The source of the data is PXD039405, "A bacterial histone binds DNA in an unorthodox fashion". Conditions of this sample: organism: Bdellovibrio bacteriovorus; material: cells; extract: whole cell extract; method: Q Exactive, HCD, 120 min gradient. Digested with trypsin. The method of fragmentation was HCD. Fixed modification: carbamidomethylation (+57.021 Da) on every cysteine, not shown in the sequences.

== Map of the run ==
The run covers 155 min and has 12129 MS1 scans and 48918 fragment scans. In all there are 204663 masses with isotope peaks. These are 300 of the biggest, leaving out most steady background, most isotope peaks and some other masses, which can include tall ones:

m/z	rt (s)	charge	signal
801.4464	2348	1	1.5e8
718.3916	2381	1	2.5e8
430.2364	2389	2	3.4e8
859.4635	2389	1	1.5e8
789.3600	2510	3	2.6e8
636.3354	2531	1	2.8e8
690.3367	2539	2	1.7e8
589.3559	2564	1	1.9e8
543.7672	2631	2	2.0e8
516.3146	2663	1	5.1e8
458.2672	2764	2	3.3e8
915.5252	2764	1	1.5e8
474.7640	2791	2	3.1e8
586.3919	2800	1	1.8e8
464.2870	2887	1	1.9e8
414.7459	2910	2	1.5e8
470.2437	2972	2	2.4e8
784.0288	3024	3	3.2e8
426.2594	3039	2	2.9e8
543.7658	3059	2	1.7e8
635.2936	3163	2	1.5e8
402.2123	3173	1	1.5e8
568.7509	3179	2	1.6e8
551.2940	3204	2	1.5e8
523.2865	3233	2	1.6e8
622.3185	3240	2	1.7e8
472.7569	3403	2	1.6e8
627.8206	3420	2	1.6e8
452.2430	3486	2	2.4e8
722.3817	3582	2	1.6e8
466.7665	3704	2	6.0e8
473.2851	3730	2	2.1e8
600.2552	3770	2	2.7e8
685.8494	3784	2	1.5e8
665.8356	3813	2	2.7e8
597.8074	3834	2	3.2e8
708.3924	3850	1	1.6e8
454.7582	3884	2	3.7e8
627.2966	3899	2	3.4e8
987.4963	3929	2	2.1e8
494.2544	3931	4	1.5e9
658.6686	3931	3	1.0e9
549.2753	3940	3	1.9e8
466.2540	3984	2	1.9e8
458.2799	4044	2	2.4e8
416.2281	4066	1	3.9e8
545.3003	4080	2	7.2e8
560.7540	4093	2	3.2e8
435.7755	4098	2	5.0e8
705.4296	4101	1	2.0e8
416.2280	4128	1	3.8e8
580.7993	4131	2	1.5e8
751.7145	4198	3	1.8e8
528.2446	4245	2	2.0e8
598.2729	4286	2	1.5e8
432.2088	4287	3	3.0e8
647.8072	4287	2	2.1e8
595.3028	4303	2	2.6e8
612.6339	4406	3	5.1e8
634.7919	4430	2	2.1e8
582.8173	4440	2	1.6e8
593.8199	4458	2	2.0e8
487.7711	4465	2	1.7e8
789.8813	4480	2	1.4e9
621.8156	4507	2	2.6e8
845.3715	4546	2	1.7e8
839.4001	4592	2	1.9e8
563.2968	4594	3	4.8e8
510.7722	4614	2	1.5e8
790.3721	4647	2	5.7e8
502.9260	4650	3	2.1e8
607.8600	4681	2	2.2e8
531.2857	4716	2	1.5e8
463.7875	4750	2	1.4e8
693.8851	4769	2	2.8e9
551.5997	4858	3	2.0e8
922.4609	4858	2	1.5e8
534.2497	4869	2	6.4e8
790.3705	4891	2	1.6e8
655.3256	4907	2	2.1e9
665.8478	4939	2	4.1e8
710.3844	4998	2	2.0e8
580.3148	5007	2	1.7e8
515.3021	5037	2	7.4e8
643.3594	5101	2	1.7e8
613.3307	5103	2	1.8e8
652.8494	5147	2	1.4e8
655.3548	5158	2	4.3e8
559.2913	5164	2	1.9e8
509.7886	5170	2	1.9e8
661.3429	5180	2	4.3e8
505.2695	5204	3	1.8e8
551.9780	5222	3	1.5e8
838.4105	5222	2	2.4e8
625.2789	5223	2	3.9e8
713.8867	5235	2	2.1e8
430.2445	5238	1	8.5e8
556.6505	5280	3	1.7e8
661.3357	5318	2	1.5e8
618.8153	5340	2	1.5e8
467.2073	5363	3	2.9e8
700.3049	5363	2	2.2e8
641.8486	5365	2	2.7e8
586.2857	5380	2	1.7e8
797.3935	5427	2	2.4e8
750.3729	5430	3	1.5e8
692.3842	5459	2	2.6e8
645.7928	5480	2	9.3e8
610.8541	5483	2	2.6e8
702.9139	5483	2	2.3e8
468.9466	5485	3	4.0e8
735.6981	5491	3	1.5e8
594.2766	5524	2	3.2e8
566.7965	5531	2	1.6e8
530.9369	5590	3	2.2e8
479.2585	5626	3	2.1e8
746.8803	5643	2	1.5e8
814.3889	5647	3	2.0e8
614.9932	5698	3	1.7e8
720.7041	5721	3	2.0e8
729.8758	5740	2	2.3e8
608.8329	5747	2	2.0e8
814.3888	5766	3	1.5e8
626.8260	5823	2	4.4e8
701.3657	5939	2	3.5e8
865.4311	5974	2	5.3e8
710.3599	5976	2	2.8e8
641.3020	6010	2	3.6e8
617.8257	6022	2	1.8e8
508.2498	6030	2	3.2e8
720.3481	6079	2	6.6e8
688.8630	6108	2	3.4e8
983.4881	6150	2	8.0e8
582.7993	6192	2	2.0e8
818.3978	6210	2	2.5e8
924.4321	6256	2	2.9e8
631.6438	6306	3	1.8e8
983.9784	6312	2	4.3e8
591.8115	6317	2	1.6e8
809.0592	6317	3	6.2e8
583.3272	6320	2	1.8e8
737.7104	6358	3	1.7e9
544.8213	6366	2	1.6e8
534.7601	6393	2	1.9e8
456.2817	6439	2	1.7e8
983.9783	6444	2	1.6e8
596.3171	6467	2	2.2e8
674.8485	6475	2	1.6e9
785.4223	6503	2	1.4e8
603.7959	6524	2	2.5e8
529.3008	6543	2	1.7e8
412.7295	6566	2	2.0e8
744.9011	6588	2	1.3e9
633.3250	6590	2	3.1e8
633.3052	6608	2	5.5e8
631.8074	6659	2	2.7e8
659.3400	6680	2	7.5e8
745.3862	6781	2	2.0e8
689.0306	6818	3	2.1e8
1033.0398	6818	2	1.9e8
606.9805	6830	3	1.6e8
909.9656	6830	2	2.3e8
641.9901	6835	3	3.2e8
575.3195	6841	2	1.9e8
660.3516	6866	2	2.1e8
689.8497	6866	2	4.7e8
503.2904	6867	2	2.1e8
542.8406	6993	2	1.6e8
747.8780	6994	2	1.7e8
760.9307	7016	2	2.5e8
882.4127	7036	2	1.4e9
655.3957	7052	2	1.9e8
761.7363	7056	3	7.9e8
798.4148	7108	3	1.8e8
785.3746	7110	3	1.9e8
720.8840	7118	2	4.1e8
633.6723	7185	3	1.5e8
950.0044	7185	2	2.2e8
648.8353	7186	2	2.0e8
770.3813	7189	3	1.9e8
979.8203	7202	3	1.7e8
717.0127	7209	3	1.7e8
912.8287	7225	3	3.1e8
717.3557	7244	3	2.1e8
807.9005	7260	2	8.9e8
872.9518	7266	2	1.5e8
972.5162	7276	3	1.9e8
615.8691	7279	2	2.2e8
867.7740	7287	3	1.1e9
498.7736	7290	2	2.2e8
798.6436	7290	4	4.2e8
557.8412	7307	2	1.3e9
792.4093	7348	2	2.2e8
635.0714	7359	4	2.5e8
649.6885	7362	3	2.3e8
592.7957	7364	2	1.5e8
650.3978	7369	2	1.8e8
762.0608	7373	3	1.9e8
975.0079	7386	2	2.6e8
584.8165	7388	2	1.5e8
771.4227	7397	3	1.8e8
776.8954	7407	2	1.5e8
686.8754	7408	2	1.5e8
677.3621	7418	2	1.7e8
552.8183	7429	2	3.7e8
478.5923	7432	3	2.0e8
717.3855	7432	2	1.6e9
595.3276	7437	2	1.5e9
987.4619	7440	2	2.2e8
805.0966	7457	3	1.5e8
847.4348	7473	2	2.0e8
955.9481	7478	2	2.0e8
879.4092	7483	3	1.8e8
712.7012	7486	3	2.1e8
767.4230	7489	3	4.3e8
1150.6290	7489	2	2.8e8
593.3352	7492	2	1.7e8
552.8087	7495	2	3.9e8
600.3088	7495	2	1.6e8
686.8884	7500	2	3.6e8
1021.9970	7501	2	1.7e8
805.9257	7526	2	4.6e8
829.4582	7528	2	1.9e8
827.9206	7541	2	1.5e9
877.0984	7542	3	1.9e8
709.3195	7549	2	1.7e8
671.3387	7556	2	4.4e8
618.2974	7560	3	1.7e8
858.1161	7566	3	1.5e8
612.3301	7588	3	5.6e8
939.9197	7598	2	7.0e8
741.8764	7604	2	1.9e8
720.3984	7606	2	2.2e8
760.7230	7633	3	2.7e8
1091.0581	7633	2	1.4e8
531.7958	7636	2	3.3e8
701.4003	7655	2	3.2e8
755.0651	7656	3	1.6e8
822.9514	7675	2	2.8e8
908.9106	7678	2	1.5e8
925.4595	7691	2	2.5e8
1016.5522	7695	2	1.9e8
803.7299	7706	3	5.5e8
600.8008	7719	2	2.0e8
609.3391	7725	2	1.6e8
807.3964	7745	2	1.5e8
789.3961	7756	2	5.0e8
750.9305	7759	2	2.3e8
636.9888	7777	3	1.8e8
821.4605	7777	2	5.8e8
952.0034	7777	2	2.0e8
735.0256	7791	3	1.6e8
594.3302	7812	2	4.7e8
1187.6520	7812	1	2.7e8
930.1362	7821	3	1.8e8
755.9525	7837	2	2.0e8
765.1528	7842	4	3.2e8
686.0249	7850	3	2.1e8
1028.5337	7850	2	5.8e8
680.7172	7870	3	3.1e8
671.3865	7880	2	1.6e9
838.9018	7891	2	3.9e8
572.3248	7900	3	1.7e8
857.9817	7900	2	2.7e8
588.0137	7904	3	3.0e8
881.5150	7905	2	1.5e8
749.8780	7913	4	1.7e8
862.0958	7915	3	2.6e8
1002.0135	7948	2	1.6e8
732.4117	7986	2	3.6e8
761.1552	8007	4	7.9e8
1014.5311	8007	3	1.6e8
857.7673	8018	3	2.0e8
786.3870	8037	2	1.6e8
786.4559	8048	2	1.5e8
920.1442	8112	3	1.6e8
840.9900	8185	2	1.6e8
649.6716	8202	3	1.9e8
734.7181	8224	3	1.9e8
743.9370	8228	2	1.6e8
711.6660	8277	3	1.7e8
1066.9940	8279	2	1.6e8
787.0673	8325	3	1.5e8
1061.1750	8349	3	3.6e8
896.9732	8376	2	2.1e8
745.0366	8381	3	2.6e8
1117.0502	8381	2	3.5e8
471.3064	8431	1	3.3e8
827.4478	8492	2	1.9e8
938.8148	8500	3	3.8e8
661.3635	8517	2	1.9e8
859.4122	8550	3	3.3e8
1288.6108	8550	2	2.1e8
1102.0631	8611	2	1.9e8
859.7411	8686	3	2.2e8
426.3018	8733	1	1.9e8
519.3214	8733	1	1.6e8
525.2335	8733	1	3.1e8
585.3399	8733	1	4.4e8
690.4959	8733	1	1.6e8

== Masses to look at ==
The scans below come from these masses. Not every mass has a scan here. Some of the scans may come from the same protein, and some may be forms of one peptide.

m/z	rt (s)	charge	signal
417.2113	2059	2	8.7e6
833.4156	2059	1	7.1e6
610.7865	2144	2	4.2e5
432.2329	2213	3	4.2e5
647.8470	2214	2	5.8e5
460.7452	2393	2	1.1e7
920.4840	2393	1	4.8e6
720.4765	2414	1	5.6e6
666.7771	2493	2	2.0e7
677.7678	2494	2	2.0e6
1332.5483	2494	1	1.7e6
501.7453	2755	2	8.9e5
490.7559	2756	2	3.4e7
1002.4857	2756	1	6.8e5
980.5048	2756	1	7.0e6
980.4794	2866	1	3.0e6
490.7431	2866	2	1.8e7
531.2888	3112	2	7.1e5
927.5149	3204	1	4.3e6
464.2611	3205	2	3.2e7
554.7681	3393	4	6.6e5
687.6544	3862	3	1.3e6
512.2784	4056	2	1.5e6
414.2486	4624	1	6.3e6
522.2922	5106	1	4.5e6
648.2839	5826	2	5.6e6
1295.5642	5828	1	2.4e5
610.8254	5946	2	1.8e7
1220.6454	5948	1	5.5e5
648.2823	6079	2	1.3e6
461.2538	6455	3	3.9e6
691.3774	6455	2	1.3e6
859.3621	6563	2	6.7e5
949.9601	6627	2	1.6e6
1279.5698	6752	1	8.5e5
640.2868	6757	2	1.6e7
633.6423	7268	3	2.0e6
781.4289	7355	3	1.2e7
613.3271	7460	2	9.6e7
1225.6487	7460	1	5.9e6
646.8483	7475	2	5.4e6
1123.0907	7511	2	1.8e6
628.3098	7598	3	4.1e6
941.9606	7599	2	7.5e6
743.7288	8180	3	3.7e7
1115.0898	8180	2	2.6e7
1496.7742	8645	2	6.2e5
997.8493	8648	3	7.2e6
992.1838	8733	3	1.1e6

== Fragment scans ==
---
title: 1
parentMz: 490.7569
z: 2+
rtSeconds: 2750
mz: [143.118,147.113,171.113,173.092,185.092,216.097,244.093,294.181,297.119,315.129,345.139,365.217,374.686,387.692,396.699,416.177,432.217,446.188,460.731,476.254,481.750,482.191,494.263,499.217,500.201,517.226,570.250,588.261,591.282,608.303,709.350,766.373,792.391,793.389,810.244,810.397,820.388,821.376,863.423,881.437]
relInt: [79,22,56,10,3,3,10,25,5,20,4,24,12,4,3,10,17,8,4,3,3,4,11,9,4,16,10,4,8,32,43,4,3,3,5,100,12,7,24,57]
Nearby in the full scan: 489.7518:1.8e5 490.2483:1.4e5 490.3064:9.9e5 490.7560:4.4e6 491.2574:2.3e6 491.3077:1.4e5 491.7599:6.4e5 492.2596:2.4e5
Potential peptides:
  VATTNEAFK | 99%
Marked peaks:
143.118 → a2
147.113 → y1
171.113 → b2
173.092 → int(AT)
216.097 → int(TN)
244.093 → int(NE)
294.181 → y2
297.119 → int(NEA-H2O)
315.129 → int(NEA)
345.139 → int(TNE)
365.217 → y3
396.699 → y7-H2O^2
416.177 → int(TNEA)
432.217 → y8-H2O^2
446.188 → int(TTNE)
476.254 → y4-H2O
481.750 → p-H2O^2
494.263 → y4
591.282 → y5-NH3
608.303 → y5
709.350 → y6
792.391 → y7-H2O
793.389 → y7-H2O iso1
810.397 → y7
863.423 → y8-H2O
881.437 → y8

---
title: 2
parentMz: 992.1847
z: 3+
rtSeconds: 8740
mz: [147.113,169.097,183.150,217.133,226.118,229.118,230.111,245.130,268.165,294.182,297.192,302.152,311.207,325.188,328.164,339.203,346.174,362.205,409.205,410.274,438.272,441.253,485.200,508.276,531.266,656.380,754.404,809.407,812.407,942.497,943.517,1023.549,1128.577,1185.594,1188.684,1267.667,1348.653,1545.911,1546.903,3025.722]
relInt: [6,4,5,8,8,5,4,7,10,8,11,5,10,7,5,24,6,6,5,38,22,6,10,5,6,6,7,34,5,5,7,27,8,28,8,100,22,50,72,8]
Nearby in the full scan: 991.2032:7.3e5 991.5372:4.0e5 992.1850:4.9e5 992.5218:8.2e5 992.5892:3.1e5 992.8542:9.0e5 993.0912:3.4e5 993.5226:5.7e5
Potential peptides:
  LGASALMQGLADGYFVLPFTLGNYLGGTK | 90%
Marked peaks:
147.113 → y1
245.130 → int(LM)
328.164 → int(PFT-H2O)
346.174 → int(PFT)
362.205 → y4
754.404 → b8-H2O
809.407 → y8
812.407 → b9-NH3
942.497 → b10
1023.549 → y10
1128.577 → b12
1185.594 → b13
1267.667 → y12
1348.653 → b14

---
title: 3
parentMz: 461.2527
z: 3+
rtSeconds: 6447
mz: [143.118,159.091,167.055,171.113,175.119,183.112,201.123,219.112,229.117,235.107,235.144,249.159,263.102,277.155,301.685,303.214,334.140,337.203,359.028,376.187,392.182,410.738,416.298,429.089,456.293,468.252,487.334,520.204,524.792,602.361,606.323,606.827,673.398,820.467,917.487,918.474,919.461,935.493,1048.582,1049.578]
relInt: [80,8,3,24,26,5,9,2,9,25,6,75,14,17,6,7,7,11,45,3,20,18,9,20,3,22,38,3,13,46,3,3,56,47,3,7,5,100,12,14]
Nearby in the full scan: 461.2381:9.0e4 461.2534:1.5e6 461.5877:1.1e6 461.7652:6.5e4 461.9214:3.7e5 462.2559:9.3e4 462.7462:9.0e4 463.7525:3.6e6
Potential peptides:
  AVYLDFADAIKR | 99%
Marked peaks:
143.118 → a2
171.113 → b2
175.119 → y1
201.123 → int(LD-CO)
219.112 → int(FA)
229.117 → int(LD)
235.107 → int(DF-CO)
249.159 → int(YL-CO)
263.102 → int(DF)
277.155 → int(YL)
301.685 → y5^2
303.214 → y2
334.140 → int(DFA)
337.203 → y6^2
376.187 → int(LDF)
392.182 → int(YLD)
410.738 → y7^2
416.298 → y3
468.252 → y8^2
487.334 → y4
524.792 → y9^2
602.361 → y5
606.323 → y10^2
606.827 → y10^2 iso1
673.398 → y6
820.467 → y7
917.487 → y8-H2O
918.474 → y8-NH3
935.493 → y8
1048.582 → y9
1049.578 → y9 iso1

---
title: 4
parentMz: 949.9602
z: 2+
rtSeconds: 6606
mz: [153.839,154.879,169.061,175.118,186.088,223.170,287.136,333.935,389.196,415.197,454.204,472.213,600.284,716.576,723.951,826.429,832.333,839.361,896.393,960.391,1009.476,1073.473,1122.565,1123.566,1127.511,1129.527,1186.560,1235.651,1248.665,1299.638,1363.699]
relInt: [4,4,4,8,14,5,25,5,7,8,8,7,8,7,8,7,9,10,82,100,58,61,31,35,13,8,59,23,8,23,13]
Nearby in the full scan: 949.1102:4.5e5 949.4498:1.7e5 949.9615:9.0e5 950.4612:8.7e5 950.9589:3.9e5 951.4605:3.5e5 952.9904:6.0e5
Potential peptides:
  GQTGQQLLLGAYSEM[+15.9949]MR | 50%
  GQTGQQLLLGAYSEMM[+15.9949]R | 50%
The fragments leave the site open.
Marked peaks, assuming the first:
169.061 → b2-NH3
175.118 → y1
186.088 → b2
287.136 → b3
389.196 → y3-CH4SO
415.197 → int(QTGQ)
454.204 → b5-H2O
472.213 → b5
600.284 → b6
826.429 → b8
832.333 → y6
896.393 → y8-CH4SO
960.391 → y8
1009.476 → y9-CH4SO
1073.473 → y9
1122.565 → y10-CH4SO
1123.566 → y10-CH4SO iso1
1186.560 → y10
1235.651 → y11-CH4SO
1299.638 → y11
1363.699 → y12-CH4SO

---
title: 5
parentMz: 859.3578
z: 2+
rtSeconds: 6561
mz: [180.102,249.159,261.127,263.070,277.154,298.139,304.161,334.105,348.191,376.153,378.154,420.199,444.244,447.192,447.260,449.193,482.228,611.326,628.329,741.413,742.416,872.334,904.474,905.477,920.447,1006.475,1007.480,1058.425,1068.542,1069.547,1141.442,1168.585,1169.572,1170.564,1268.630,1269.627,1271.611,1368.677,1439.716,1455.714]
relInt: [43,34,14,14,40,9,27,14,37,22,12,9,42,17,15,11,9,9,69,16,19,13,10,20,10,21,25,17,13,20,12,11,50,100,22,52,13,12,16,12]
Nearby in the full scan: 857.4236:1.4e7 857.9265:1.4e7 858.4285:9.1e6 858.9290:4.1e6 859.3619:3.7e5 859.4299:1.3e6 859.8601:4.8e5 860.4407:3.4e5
Potential peptides:
  ELGNVM[+15.9949]WEYCGMGR | 60%
  something unlisted | 40%
Marked peaks:
420.199 → y4
872.334 → y7
1058.425 → y8

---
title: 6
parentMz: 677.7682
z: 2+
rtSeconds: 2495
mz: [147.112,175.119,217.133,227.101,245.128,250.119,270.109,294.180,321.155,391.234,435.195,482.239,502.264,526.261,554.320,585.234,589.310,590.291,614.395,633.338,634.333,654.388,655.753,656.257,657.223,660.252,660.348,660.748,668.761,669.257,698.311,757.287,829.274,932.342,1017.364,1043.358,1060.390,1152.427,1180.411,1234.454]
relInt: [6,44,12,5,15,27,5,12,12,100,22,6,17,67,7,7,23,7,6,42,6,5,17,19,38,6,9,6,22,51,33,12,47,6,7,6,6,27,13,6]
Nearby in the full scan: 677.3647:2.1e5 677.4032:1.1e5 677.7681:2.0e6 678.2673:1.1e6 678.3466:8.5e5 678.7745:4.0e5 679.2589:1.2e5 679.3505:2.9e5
Potential peptides: none found

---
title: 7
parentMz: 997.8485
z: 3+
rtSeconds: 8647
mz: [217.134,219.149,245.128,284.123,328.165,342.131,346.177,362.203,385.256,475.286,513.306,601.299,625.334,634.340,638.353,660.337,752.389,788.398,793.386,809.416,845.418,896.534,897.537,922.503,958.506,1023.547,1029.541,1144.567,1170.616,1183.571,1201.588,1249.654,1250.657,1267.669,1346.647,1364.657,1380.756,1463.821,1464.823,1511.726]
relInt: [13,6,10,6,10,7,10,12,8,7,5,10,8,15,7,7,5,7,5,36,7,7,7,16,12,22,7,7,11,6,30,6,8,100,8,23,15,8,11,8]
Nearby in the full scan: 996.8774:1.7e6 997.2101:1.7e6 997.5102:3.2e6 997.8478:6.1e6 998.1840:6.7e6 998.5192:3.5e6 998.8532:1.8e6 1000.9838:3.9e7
Potential peptides:
  LGASALM[+15.9949]QGLADGYFVLPFTLGNYLGGTK with an M+1 precursor | 99%
Marked peaks:
217.134 → int(PF-CO)
245.128 → int(PF)
328.165 → int(PFT-H2O)
346.177 → int(PFT)
362.203 → y4
475.286 → y5
513.306 → b6
625.334 → y12-H2O^2
634.340 → y12^2
638.353 → y6
660.337 → b7
752.389 → y7
788.398 → b8
809.416 → y8
845.418 → b9
922.503 → y9
958.506 → b10
1023.547 → y10
1029.541 → b11
1144.567 → b12
1170.616 → y11
1183.571 → b13-H2O
1201.588 → b13
1249.654 → y12-H2O
1250.657 → y12-NH3
1267.669 → y12
1346.647 → b14-H2O
1364.657 → b14
1380.756 → y13
1511.726 → b15

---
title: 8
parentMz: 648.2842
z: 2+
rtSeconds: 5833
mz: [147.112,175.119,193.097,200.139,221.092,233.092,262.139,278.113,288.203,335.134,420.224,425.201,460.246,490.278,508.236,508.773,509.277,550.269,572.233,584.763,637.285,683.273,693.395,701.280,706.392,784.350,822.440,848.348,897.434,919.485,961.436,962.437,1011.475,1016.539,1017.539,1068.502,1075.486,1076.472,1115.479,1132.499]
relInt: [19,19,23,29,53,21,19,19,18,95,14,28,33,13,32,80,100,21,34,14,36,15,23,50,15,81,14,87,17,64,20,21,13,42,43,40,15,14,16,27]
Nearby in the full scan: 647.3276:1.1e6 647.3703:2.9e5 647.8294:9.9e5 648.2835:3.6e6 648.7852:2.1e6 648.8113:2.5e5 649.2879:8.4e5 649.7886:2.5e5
Potential peptides:
  YGNLFEM[+15.9949]YDK | 99%
Marked peaks:
147.112 → y1
193.097 → a2
221.092 → b2
262.139 → y2
335.134 → b3
425.201 → y3
508.236 → y4-CH4SO
572.233 → y4
637.285 → y5-CH4SO
683.273 → y5-H2O
701.280 → y5
784.350 → y6-CH4SO
848.348 → y6
897.434 → y7-CH4SO
961.436 → y7
962.437 → y7 iso1
1011.475 → y8-CH4SO
1068.502 → y9-CH4SO
1075.486 → y8
1115.479 → y9-NH3
1132.499 → y9

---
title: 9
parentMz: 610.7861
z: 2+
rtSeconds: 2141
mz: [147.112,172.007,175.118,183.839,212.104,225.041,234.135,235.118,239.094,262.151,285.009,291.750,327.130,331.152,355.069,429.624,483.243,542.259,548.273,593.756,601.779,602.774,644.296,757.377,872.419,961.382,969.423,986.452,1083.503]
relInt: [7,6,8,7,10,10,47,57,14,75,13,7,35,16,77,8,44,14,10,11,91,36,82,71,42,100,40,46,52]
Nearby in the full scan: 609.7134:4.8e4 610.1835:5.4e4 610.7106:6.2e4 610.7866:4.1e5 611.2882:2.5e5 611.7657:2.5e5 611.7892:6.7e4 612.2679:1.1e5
Potential peptides:
  HPNDIPENER | 99%
Marked peaks:
175.118 → y1
212.104 → int(PN)
235.118 → b2
327.130 → int(PND)
331.152 → b3-H2O
542.259 → y9^2
601.779 → p-H2O^2
644.296 → y5
757.377 → y6
872.419 → y7
969.423 → y8-NH3
986.452 → y8
1083.503 → y9

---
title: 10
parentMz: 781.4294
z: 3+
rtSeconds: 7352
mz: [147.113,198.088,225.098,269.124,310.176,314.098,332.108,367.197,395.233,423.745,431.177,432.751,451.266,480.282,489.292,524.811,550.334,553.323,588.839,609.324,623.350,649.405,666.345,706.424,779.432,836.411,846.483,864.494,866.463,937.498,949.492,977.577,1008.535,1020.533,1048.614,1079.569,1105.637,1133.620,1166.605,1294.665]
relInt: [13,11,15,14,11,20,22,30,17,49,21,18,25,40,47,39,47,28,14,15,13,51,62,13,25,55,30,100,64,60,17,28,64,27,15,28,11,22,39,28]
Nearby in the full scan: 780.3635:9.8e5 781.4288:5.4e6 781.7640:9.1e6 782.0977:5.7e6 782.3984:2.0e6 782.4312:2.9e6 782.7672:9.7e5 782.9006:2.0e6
Potential peptides:
  HSIIVVGTGLAGASAAASLGELGYK | 99%
Marked peaks:
147.113 → y1
225.098 → b2
310.176 → y2
367.197 → y3
395.233 → b8-H2O^2
423.745 → b9-H2O^2
432.751 → b9^2
451.266 → b4
480.282 → y4
489.292 → b10^2
524.811 → b11^2
550.334 → b5
553.323 → b12^2
588.839 → b13^2
609.324 → y5
623.350 → b14-H2O^2
649.405 → b6
666.345 → y6
706.424 → b7
779.432 → y7
846.483 → b9-H2O
864.494 → b9
866.463 → y8
937.498 → y9
977.577 → b10
1008.535 → y10
1048.614 → b11
1079.569 → y11
1105.637 → b12
1166.605 → y12
1294.665 → y14

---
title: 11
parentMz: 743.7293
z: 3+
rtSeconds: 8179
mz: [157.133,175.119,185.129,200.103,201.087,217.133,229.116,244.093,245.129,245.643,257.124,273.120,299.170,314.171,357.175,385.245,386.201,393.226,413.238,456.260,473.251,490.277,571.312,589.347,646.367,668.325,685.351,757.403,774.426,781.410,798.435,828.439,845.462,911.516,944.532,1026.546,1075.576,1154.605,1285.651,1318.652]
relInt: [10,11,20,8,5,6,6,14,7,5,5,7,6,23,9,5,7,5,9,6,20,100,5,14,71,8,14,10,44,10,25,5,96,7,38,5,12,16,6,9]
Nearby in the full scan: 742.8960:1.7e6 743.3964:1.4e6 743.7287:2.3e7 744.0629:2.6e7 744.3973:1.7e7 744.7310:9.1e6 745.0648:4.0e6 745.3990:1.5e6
Potential peptides:
  LAEVSANIIDQMVAQGVPFAR | 99%
Marked peaks:
157.133 → a2
175.119 → y1
185.129 → b2
200.103 → int(AQ)
201.087 → int(AE)
217.133 → int(PF-CO)
229.116 → int(EV)
244.093 → int(DQ)
245.129 → int(PF)
245.643 → y4^2
257.124 → int(AQG)
273.120 → int(SAN)
299.170 → int(ANI)
314.171 → b3
357.175 → int(IDQ)
385.245 → a4
386.201 → int(SANI)
393.226 → y3
413.238 → b4
473.251 → y4-NH3
490.277 → y4
571.312 → b6
589.347 → y5
646.367 → y6
668.325 → b7-NH3
685.351 → b7
757.403 → y7-NH3
774.426 → y7
781.410 → b8-NH3
798.435 → b8
828.439 → y8-NH3
845.462 → y8
911.516 → b9
944.532 → y9
1026.546 → b10
1075.576 → y10
1154.605 → b11
1285.651 → b12
1318.652 → y12

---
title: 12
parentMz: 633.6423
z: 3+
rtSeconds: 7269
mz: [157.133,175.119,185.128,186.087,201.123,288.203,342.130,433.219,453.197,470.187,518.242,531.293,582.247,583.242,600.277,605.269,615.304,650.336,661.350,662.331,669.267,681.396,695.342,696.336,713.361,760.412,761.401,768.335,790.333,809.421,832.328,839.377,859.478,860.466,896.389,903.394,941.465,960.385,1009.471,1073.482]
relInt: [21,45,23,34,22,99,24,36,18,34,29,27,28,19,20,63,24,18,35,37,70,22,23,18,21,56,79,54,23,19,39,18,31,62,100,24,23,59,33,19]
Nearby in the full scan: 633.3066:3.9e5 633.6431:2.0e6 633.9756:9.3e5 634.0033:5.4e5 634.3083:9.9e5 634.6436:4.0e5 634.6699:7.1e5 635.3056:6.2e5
Potential peptides:
  GQTGQQLLLGAYSEMM[+15.9949]R | 55%
  GQTGQQLLLGAYSEM[+15.9949]MR | 45%
The fragments leave the site open.
Marked peaks, assuming the first:
175.119 → y1
186.087 → b2
453.197 → y3
518.242 → y4-CH4SO
582.247 → y4
583.242 → b6-NH3
600.277 → b6
605.269 → y5-CH4SO
650.336 → y11^2
669.267 → y5
695.342 → b7-H2O
696.336 → b7-NH3
713.361 → b7
768.335 → y6-CH4SO
809.421 → b8-NH3
832.328 → y6
839.377 → y7-CH4SO
960.385 → y8
1073.482 → y9

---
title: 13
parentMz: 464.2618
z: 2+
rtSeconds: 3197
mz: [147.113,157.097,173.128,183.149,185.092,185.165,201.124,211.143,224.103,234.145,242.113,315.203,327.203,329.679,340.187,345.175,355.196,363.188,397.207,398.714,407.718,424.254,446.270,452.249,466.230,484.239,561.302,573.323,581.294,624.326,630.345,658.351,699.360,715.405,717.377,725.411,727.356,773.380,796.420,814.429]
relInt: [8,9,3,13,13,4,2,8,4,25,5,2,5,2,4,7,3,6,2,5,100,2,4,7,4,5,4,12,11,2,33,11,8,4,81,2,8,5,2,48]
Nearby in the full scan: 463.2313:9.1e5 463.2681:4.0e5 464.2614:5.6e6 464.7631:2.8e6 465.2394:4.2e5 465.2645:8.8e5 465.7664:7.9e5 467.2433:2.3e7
Potential peptides:
  IPSGPIESK | 99%
Marked peaks:
147.113 → y1
183.149 → a2
185.092 → int(PS)
211.143 → b2
224.103 → int(PSG-H2O)
234.145 → y2
242.113 → int(PSG)
327.203 → a4
340.187 → int(PIE)
345.175 → y3-H2O
355.196 → b4
363.188 → y3
397.207 → int(GPIE)
398.714 → y8-H2O^2
407.718 → y8^2
424.254 → a5
452.249 → b5
573.323 → y5
581.294 → int(PSGPIE)
630.345 → y6
699.360 → y7-H2O
717.377 → y7
796.420 → y8-H2O
814.429 → y8
Probable second peptide in the scan: GVDPDGTLR/2 at m/z 465.24, with b2 157.097, y4 446.270, y5 561.302, y6 658.351, y7 773.380

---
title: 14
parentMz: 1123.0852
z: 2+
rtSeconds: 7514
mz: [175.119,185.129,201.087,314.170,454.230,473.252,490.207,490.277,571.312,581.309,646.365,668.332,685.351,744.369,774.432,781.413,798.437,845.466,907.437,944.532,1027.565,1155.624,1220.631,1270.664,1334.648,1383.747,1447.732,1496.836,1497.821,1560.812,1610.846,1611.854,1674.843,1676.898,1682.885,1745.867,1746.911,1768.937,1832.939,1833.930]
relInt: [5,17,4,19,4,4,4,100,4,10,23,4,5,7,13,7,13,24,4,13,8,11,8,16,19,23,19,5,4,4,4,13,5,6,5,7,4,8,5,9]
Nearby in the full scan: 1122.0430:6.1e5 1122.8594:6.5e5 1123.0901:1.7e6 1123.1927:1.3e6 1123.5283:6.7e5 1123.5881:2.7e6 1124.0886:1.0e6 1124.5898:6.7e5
Relative to scan 11, this peptide measures about 15.99 Da heavier. Shared peaks include scan 11's b7, b8, y1, y4, y6, y7, y8 and y9. Moved by the same mass: scan 11's y12 to 1334.648.
Potential peptides:
  LAEVSANIIDQM[+15.9949]VAQGVPFAR | 99%
Marked peaks:
175.119 → y1
185.129 → b2
201.087 → int(AE)
314.170 → b3
473.252 → y4-NH3
490.277 → y4
571.312 → b6
646.365 → y6
668.332 → b7-NH3
685.351 → b7
774.432 → y7
781.413 → b8-NH3
798.437 → b8
845.466 → y8
944.532 → y9
1027.565 → y10-CH4SO
1155.624 → y11-CH4SO
1334.648 → y12
1383.747 → y13-CH4SO
1447.732 → y13
1560.812 → y14
1674.843 → y15
1768.937 → y17-CH4SO
1832.939 → y17
1833.930 → y17 iso1

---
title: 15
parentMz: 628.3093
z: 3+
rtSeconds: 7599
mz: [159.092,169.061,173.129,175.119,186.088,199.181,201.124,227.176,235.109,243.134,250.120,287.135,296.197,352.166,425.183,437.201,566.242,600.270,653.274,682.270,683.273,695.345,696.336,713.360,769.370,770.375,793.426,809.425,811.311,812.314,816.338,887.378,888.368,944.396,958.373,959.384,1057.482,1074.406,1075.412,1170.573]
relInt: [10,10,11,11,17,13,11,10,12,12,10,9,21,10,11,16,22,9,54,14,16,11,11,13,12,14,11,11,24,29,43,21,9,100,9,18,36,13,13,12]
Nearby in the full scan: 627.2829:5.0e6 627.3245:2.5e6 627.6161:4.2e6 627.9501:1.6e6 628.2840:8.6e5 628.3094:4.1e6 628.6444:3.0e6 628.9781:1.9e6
Potential peptides:
  GQTGQQLLLGAYSEMMR | 99%
Marked peaks:
169.061 → b2-NH3
175.119 → y1
186.088 → b2
199.181 → int(LL-CO)
227.176 → int(LL)
235.109 → int(AY)
287.135 → b3
437.201 → y3
566.242 → y4
600.270 → b6
653.274 → y5
695.345 → b7-H2O
696.336 → b7-NH3
713.360 → b7
809.425 → b8-NH3
816.338 → y6
887.378 → y7
944.396 → y8
1057.482 → y9
1170.573 → y10

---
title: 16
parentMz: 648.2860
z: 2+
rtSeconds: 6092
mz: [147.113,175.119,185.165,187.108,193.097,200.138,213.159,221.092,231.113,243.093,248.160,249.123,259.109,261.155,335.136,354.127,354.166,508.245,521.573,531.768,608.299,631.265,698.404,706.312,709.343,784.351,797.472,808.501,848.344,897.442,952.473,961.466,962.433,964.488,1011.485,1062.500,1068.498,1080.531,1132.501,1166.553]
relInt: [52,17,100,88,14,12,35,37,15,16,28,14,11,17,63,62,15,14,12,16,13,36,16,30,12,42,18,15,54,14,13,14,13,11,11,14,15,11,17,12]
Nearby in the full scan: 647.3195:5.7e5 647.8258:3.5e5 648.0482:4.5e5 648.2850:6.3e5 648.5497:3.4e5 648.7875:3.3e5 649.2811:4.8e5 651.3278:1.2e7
The same precursor as scan 8, but 4 min later. Shared peaks include that scan's b2, b3, y1, y6 and y9.
Potential peptides:
  YGNLFEM[+15.9949]YDK | 99%
Marked peaks:
147.113 → y1
193.097 → a2
221.092 → b2
335.136 → b3
706.312 → b6-H2O
784.351 → y6-CH4SO
848.344 → y6
1068.498 → y9-CH4SO
1132.501 → y9

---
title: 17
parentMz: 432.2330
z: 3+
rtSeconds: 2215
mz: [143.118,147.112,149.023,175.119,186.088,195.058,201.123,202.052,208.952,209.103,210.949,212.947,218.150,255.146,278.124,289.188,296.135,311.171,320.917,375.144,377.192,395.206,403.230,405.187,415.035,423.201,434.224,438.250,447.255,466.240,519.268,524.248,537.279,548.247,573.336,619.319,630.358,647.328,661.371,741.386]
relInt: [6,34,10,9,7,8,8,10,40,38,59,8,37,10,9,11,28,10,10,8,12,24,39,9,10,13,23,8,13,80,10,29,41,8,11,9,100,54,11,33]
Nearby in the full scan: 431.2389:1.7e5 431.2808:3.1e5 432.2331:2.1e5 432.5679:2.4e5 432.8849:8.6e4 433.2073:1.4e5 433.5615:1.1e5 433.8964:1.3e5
Potential peptides:
  AHSVAAQGGINAAK | 99%
Marked peaks:
147.112 → y1
186.088 → int(QG)
201.123 → y2-NH3
209.103 → b2
218.150 → y2
278.124 → b3-H2O
289.188 → y3
296.135 → b3
377.192 → b4-H2O
395.206 → b4
403.230 → y4
466.240 → b5
519.268 → b6-H2O
537.279 → b6
573.336 → y6
630.358 → y7
647.328 → b7-H2O
741.386 → y8-NH3

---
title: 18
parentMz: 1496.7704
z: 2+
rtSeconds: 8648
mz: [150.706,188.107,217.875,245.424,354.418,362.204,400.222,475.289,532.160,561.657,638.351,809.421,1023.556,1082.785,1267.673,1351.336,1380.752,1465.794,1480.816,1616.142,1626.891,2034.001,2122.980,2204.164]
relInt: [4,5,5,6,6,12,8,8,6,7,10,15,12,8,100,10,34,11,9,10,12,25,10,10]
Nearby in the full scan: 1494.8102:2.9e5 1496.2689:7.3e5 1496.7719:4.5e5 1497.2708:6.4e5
Potential peptides:
  LGASALM[+15.9949]QGLADGYFVLPFTLGNYLGGTK with an M+2 precursor | 85%
  something unlisted | 15%
Marked peaks:
362.204 → y4
400.222 → b5
475.289 → y5
638.351 → y6
809.421 → y8
1023.556 → y10
1267.673 → y12
1380.752 → y13
1626.891 → y15

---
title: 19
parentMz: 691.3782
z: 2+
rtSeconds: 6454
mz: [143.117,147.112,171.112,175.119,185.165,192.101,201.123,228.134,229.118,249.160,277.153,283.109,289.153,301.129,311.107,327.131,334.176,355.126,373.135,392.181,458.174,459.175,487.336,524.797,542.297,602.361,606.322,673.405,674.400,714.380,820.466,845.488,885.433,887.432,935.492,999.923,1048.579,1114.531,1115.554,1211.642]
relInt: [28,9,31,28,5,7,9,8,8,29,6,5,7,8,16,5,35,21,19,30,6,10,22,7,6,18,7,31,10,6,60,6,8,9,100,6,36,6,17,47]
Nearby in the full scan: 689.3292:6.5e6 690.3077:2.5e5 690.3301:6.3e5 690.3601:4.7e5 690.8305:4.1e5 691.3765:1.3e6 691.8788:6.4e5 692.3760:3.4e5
Same neutral mass as scan 3, in a different charge state and at about the same time. Recurring here: scan 3's y4, y5, y6, y7, y8, y9, y9^2 and y10^2.
Potential peptides:
  AVYLDFADAIKR | 99%
Marked peaks:
143.117 → a2
171.112 → b2
175.119 → y1
201.123 → int(LD-CO)
229.118 → int(LD)
249.160 → int(YL-CO)
277.153 → int(YL)
334.176 → b3
392.181 → int(YLD)
487.336 → y4
524.797 → y9^2
602.361 → y5
606.322 → y10^2
673.405 → y6
820.466 → y7
935.492 → y8
1048.579 → y9
1211.642 → y10

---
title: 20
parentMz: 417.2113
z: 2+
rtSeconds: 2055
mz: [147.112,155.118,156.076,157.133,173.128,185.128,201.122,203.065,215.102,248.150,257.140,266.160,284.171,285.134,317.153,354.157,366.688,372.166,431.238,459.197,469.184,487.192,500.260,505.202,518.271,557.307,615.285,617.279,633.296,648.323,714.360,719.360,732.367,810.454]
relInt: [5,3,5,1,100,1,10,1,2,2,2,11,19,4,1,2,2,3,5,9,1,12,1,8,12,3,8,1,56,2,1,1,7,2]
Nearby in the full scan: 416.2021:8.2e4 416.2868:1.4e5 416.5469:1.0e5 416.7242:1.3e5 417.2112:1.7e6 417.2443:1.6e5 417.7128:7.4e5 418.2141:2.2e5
Potential peptides:
  TVDSFHK | 99%
Marked peaks:
147.112 → y1
173.128 → a2
201.122 → b2
203.065 → int(DS)
215.102 → int(VD)
257.140 → int(FH-CO)
266.160 → y2-H2O
284.171 → y2
285.134 → int(FH)
317.153 → y5^2
354.157 → int(SFH-H2O)
366.688 → y6^2
372.166 → int(SFH)
431.238 → y3
487.192 → int(DSFH)
500.260 → y4-H2O
518.271 → y4
615.285 → y5-H2O
633.296 → y5
714.360 → y6-H2O
732.367 → y6

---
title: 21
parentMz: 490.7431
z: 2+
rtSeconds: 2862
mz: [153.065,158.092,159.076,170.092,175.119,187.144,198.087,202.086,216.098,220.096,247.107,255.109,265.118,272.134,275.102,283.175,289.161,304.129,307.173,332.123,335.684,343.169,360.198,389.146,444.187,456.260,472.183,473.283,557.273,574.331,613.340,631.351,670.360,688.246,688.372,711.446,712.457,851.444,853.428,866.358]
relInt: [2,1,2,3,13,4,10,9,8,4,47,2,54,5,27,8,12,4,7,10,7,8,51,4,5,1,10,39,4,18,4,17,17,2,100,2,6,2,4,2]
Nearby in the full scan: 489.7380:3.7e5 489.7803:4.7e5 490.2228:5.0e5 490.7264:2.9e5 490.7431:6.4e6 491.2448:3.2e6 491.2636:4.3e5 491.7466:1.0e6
Potential peptides:
  EYGGTLANR | 99%
Marked peaks:
158.092 → y1-NH3
159.076 → int(GT)
175.119 → y1
198.087 → int(GGT-H2O)
216.098 → int(GGT)
265.118 → a2
272.134 → y2-NH3
275.102 → b2-H2O
289.161 → y2
307.173 → y6-H2O^2
332.123 → b3-H2O
335.684 → y7-H2O^2
343.169 → y3-NH3
360.198 → y3
389.146 → b4-H2O
456.260 → y4-NH3
473.283 → y4
574.331 → y5
613.340 → y6-H2O
631.351 → y6
670.360 → y7-H2O
688.372 → y7
851.444 → y8

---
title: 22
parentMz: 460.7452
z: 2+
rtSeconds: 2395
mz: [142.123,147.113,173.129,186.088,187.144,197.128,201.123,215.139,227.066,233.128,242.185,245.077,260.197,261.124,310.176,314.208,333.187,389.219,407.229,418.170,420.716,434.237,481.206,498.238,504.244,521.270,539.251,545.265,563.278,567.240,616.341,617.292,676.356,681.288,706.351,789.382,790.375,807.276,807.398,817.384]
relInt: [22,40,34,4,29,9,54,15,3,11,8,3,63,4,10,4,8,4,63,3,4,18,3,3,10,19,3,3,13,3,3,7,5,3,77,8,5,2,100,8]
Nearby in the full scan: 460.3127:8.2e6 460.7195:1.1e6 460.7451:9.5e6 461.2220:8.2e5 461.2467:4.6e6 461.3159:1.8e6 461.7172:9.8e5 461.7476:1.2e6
Potential peptides:
  ITGQNPYK | 99%
Marked peaks:
147.113 → y1
186.088 → int(GQ)
187.144 → a2
197.128 → b2-H2O
215.139 → b2
233.128 → int(PY-CO)
261.124 → int(PY)
310.176 → y2
389.219 → y3-H2O
407.229 → y3
504.244 → y4-NH3
521.270 → y4
706.351 → y6
789.382 → y7-H2O
790.375 → y7-NH3
807.398 → y7

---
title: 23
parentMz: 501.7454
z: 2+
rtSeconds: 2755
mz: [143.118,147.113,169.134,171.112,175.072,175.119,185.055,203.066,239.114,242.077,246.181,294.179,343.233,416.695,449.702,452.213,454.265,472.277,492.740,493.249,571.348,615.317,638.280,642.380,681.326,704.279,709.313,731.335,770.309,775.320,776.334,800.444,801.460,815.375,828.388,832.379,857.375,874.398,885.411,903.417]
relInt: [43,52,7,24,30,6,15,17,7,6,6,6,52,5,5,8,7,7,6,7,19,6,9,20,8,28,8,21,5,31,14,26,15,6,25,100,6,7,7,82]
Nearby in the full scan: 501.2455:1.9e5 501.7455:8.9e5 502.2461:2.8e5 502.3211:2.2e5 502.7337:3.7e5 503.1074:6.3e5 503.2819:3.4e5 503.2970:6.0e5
Against scan 1, the neutral mass is about 21.98 Da heavier. The peaks in common include that scan's b2, y1 and y2. Shifted by that mass: scan 1's y6 to 731.335, y7 to 832.379, y8 to 903.417.
Potential peptides:
  VATTNEAFK and a sodium ion in place of a proton (+21.982 Da), position not fixed by the fragments | 90%
Marked peaks:
143.118 → a2
147.113 → y1
171.112 → b2
294.179 → y2
416.695 → y7^2
452.213 → y8^2
492.740 → p-H2O^2
638.280 → b6
709.313 → b7
731.335 → y6
832.379 → y7
885.411 → y8-H2O
903.417 → y8

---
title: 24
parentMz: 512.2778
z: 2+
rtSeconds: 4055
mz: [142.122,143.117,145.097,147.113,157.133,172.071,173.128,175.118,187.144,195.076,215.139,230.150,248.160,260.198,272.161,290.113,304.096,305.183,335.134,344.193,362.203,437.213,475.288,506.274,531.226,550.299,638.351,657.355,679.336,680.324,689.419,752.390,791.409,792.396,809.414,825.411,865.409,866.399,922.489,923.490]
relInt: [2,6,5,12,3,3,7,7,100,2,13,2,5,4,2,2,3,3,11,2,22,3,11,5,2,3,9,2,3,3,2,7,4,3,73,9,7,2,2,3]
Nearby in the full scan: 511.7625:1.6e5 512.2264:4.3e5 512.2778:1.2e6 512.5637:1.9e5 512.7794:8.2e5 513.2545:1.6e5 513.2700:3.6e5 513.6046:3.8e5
Compared with scan 2, the neutral mass is about 1950.99 Da lighter. Recurring here: scan 2's y1, y4 and y8.
Potential peptides:
  TLGNYLGGTK | 99%
Marked peaks:
147.113 → y1
172.071 → int(GN)
187.144 → a2
215.139 → b2
230.150 → y2-H2O
248.160 → y2
272.161 → b3
305.183 → y3
335.134 → int(GNY)
344.193 → y4-H2O
362.203 → y4
475.288 → y5
638.351 → y6
752.390 → y7
791.409 → y8-H2O
792.396 → y8-NH3
809.414 → y8

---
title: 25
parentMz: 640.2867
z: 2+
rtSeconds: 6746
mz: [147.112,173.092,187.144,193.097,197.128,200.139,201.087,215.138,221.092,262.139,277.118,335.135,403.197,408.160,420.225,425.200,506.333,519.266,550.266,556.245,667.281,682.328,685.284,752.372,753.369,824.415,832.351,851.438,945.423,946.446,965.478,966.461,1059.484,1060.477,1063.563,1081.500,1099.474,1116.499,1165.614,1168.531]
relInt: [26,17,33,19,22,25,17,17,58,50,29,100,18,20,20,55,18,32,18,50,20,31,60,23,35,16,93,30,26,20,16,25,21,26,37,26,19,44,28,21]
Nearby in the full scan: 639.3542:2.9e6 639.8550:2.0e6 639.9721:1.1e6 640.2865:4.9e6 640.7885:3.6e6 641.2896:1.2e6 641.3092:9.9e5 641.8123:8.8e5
Relative to scan 8, this peptide measures about 16.00 Da lighter. Shared peaks include that scan's b2, b3, y1, y2 and y3. Moved by the same mass: scan 8's y4 to 556.245, y5 to 685.284, y6 to 832.351, y8 to 1059.484, y9 to 1116.499.
Potential peptides:
  YGNLFEMYDK | 99%
Marked peaks:
147.112 → y1
193.097 → a2
221.092 → b2
262.139 → y2
277.118 → int(FE)
335.135 → b3
408.160 → int(FEM)
425.200 → y3
556.245 → y4
667.281 → y5-H2O
685.284 → y5
832.351 → y6
1059.484 → y8
1099.474 → y9-NH3
1116.499 → y9

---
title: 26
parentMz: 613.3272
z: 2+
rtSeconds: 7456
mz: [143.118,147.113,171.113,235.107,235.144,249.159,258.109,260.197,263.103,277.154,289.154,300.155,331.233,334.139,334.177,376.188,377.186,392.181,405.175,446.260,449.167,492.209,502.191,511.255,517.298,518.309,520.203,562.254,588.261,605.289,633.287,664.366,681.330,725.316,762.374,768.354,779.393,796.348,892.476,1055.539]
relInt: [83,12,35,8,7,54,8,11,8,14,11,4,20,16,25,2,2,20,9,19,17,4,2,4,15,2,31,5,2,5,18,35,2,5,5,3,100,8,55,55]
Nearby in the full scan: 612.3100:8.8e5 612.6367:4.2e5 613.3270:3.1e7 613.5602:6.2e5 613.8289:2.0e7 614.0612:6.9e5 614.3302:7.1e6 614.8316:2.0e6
Against scan 3, the neutral mass is about 156.10 Da lighter. Shared peaks include that scan's b2. Shifted by that mass: that scan's y2 to 147.113 (y1 here), y3 to 260.197 (y2 here), y4 to 331.233 (y3 here), y5 to 446.260 (y4 here), y6 to 517.298 (y5 here).
Potential peptides:
  AVYLDFADAIK | 99%
Marked peaks:
143.118 → a2
147.113 → y1
171.113 → b2
235.107 → int(DF-CO)
249.159 → int(YL-CO)
258.109 → int(ADA)
260.197 → y2
263.103 → int(DF)
277.154 → int(YL)
300.155 → int(DAI)
331.233 → y3
334.139 → int(DFA)
334.177 → b3
376.188 → int(LDF)
392.181 → int(YLD)
405.175 → int(FADA)
446.260 → y4
449.167 → int(DFAD)
517.298 → y5
664.366 → y6
762.374 → b7-H2O
779.393 → y7
892.476 → y8
1055.539 → y9

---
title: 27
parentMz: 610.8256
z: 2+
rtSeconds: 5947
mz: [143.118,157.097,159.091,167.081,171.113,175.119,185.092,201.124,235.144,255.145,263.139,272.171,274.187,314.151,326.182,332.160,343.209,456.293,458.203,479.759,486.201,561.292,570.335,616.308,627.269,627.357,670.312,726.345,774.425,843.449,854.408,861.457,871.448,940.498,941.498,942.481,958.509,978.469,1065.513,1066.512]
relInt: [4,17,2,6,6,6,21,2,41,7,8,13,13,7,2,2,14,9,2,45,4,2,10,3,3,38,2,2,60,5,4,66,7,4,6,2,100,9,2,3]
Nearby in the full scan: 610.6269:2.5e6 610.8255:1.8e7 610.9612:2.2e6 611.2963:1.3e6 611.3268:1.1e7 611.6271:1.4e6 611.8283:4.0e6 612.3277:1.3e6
Potential peptides:
  VYPSFGNLAPR | 99%
Marked peaks:
157.097 → int(PS-CO)
167.081 → int(PS-H2O)
175.119 → y1
185.092 → int(PS)
235.144 → a2
255.145 → y2-NH3
263.139 → b2
272.171 → y2
314.151 → int(PSF-H2O)
326.182 → y3-NH3
332.160 → int(PSF)
343.209 → y3
456.293 → y4
479.759 → y9^2
561.292 → y10^2
570.335 → y5
616.308 → int(PSFGNL)
627.357 → y6
774.425 → y7
843.449 → y8-H2O
861.457 → y8
940.498 → y9-H2O
958.509 → y9

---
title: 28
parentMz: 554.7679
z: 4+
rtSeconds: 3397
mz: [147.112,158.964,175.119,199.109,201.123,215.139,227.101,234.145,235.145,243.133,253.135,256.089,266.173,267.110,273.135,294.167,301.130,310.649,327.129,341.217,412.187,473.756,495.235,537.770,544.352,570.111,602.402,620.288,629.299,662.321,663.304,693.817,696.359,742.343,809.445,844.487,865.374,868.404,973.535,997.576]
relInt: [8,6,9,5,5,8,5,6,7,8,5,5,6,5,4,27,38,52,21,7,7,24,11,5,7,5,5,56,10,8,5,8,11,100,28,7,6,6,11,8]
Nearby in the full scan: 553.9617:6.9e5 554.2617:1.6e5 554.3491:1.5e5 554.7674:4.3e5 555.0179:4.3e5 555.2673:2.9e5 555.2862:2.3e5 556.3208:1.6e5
Potential peptides:
  RHPNDIPENERDYYLER | 90%
Marked peaks:
175.119 → y1
199.109 → int(PE-CO)
215.139 → int(LE-CO)
227.101 → int(PE)
243.133 → int(LE)
253.135 → b4^2
266.173 → a2
294.167 → b2
310.649 → b5^2
327.129 → int(PND)
495.235 → y11^3
620.288 → b5
629.299 → y9^2
693.817 → y10^2
742.343 → y11^2

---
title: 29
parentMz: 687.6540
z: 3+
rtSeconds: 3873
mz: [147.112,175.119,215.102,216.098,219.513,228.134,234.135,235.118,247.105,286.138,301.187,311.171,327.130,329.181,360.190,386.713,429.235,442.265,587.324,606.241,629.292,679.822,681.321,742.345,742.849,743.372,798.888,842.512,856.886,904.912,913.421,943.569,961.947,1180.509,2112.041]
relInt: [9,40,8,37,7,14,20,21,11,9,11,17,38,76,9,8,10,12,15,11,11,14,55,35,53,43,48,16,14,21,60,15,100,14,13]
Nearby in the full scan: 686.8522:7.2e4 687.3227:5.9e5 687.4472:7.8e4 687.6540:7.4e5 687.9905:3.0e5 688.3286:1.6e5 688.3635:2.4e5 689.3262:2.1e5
Potential peptides:
  HPNDIPENERDYYLER with an M+1 precursor | 90%
Marked peaks:
175.119 → y1
235.118 → b2
327.130 → int(PND)
629.292 → y9^2
681.321 → p-H2O^3
742.345 → y11^2
742.849 → y11^2 iso1
743.372 → y5
798.888 → y12^2
904.912 → y14-NH3^2
913.421 → y14^2
961.947 → y15^2

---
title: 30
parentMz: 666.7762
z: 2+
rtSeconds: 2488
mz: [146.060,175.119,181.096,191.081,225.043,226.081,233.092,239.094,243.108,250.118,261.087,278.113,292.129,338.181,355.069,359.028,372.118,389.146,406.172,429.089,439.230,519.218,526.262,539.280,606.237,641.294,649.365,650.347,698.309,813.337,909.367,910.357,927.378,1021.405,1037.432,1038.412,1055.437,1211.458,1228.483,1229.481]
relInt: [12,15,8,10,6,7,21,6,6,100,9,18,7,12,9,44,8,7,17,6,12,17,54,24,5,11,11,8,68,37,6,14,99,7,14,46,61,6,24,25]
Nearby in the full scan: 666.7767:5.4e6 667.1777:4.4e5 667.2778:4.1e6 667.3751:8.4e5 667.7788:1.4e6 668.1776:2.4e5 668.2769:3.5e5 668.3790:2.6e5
Potential peptides:
  NYQNDGDSTYR | 99%
Marked peaks:
175.119 → y1
243.108 → int(QN)
250.118 → a2
261.087 → b2-NH3
278.113 → b2
292.129 → int(YQ)
338.181 → y2
389.146 → b3-NH3
406.172 → b3
439.230 → y3
519.218 → y9-H2O^2
526.262 → y4
641.294 → y5
698.309 → y6
813.337 → y7
909.367 → y8-H2O
910.357 → y8-NH3
927.378 → y8
1037.432 → y9-H2O
1038.412 → y9-NH3
1055.437 → y9

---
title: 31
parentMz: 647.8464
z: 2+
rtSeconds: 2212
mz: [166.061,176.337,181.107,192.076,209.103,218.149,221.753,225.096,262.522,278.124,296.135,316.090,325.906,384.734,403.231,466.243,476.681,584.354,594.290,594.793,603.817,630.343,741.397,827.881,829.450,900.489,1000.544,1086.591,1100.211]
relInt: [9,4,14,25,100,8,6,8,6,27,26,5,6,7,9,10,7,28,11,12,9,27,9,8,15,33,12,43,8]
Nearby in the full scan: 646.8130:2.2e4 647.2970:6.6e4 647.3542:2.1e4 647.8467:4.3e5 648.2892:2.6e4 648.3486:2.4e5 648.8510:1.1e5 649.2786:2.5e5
Same neutral mass as scan 17, at another charge and at about the same time. Recurring here: scan 17's b2, b3, b5, y2 and y4.
Potential peptides:
  AHSVAAQGGINAAK | 90%
Marked peaks:
181.107 → a2
209.103 → b2
218.149 → y2
225.096 → int(HS)
278.124 → b3-H2O
296.135 → b3
403.231 → y4
466.243 → b5
603.817 → y13-NH3^2
741.397 → y8-NH3
829.450 → y9
900.489 → y10
1086.591 → y12

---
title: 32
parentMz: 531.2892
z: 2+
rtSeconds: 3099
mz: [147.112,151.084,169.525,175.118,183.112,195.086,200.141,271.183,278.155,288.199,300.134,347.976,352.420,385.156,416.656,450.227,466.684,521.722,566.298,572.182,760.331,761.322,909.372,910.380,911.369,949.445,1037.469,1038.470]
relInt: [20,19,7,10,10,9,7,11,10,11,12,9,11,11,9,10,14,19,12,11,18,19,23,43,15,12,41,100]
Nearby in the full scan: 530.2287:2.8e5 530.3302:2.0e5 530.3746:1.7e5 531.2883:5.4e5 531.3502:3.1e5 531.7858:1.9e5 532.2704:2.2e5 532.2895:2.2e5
Potential peptides: no peptide assigned

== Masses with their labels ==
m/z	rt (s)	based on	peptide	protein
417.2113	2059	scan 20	TVDSFHK	sdhA
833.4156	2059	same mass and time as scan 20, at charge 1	TVDSFHK	sdhA
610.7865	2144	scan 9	HPNDIPENER	sdhA
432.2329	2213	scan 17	AHSVAAQGGINAAK	sdhA
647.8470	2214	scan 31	AHSVAAQGGINAAK	sdhA
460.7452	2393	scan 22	ITGQNPYK	sdhA
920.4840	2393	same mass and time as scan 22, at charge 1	ITGQNPYK	sdhA
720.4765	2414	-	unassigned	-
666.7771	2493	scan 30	NYQNDGDSTYR	sdhA
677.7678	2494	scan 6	unassigned	-
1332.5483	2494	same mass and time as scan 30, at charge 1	NYQNDGDSTYR	sdhA
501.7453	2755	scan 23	VATTNEAFK, carrying a sodium ion in place of a proton (+21.982 Da) at an undetermined site	sdhA
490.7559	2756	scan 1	VATTNEAFK	sdhA
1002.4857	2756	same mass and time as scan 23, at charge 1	VATTNEAFK plus a sodium ion in place of a proton (+21.982 Da), site not determined	sdhA
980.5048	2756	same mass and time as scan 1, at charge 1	VATTNEAFK	sdhA
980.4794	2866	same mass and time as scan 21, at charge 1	EYGGTLANR	sdhA
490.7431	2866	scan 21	EYGGTLANR	sdhA
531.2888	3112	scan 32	unassigned	-
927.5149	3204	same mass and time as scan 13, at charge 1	IPSGPIESK	sdhA
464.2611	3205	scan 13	IPSGPIESK	sdhA
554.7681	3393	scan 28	RHPNDIPENERDYYLER	sdhA
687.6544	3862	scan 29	HPNDIPENERDYYLER with an M+1 precursor	sdhA
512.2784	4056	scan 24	TLGNYLGGTK	sdhA
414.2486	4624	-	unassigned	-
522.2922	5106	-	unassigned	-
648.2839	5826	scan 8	YGNLFEM[+15.9949]YDK	sdhA
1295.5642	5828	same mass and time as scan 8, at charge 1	YGNLFEM[+15.9949]YDK	sdhA
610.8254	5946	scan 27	VYPSFGNLAPR	sdhA
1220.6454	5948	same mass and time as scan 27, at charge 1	VYPSFGNLAPR	sdhA
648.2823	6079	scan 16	YGNLFEM[+15.9949]YDK	sdhA
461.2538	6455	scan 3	AVYLDFADAIKR	sdhA
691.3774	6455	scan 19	AVYLDFADAIKR	sdhA
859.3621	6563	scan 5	ELGNVM[+15.9949]WEYCGMGR (uncertain)	sdhA, if the peptide is right
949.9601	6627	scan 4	GQTGQQLLLGAYSEM[+15.9949]MR (site uncertain)	sdhA
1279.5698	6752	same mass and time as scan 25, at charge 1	YGNLFEMYDK	sdhA
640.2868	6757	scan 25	YGNLFEMYDK	sdhA
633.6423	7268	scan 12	GQTGQQLLLGAYSEMM[+15.9949]R (site uncertain)	sdhA
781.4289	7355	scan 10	HSIIVVGTGLAGASAAASLGELGYK	sdhA
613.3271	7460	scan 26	AVYLDFADAIK	sdhA
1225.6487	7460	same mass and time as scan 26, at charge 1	AVYLDFADAIK	sdhA
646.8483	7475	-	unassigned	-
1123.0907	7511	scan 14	LAEVSANIIDQM[+15.9949]VAQGVPFAR	sdhA
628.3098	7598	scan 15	GQTGQQLLLGAYSEMMR	sdhA
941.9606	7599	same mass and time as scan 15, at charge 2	GQTGQQLLLGAYSEMMR	sdhA
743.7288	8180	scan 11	LAEVSANIIDQMVAQGVPFAR	sdhA
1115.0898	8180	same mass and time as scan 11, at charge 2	LAEVSANIIDQMVAQGVPFAR	sdhA
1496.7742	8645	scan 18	LGASALM[+15.9949]QGLADGYFVLPFTLGNYLGGTK with an M+2 precursor	sdhA
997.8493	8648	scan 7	LGASALM[+15.9949]QGLADGYFVLPFTLGNYLGGTK with an M+1 precursor	sdhA
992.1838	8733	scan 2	LGASALMQGLADGYFVLPFTLGNYLGGTK	sdhA

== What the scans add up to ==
- Scans 1, 2, 3, 4, 7, 8, 9, 10, 11, 12, 13, 14, 15, 16, 17, 18, 19, 20, 21, 22, 23, 24, 25, 26, 27, 28, 29, 30 and 31: 19 peptides of succinate dehydrogenase (sdhA, Q6MRQ0). These scans cover residues 9-17, 36-60, 73-97, 118-147, 162-178, 305-332, 355-366, 376-393, 438-466, 470-478 and 499-505 of its 638 residues. Scan 5 may belong here too.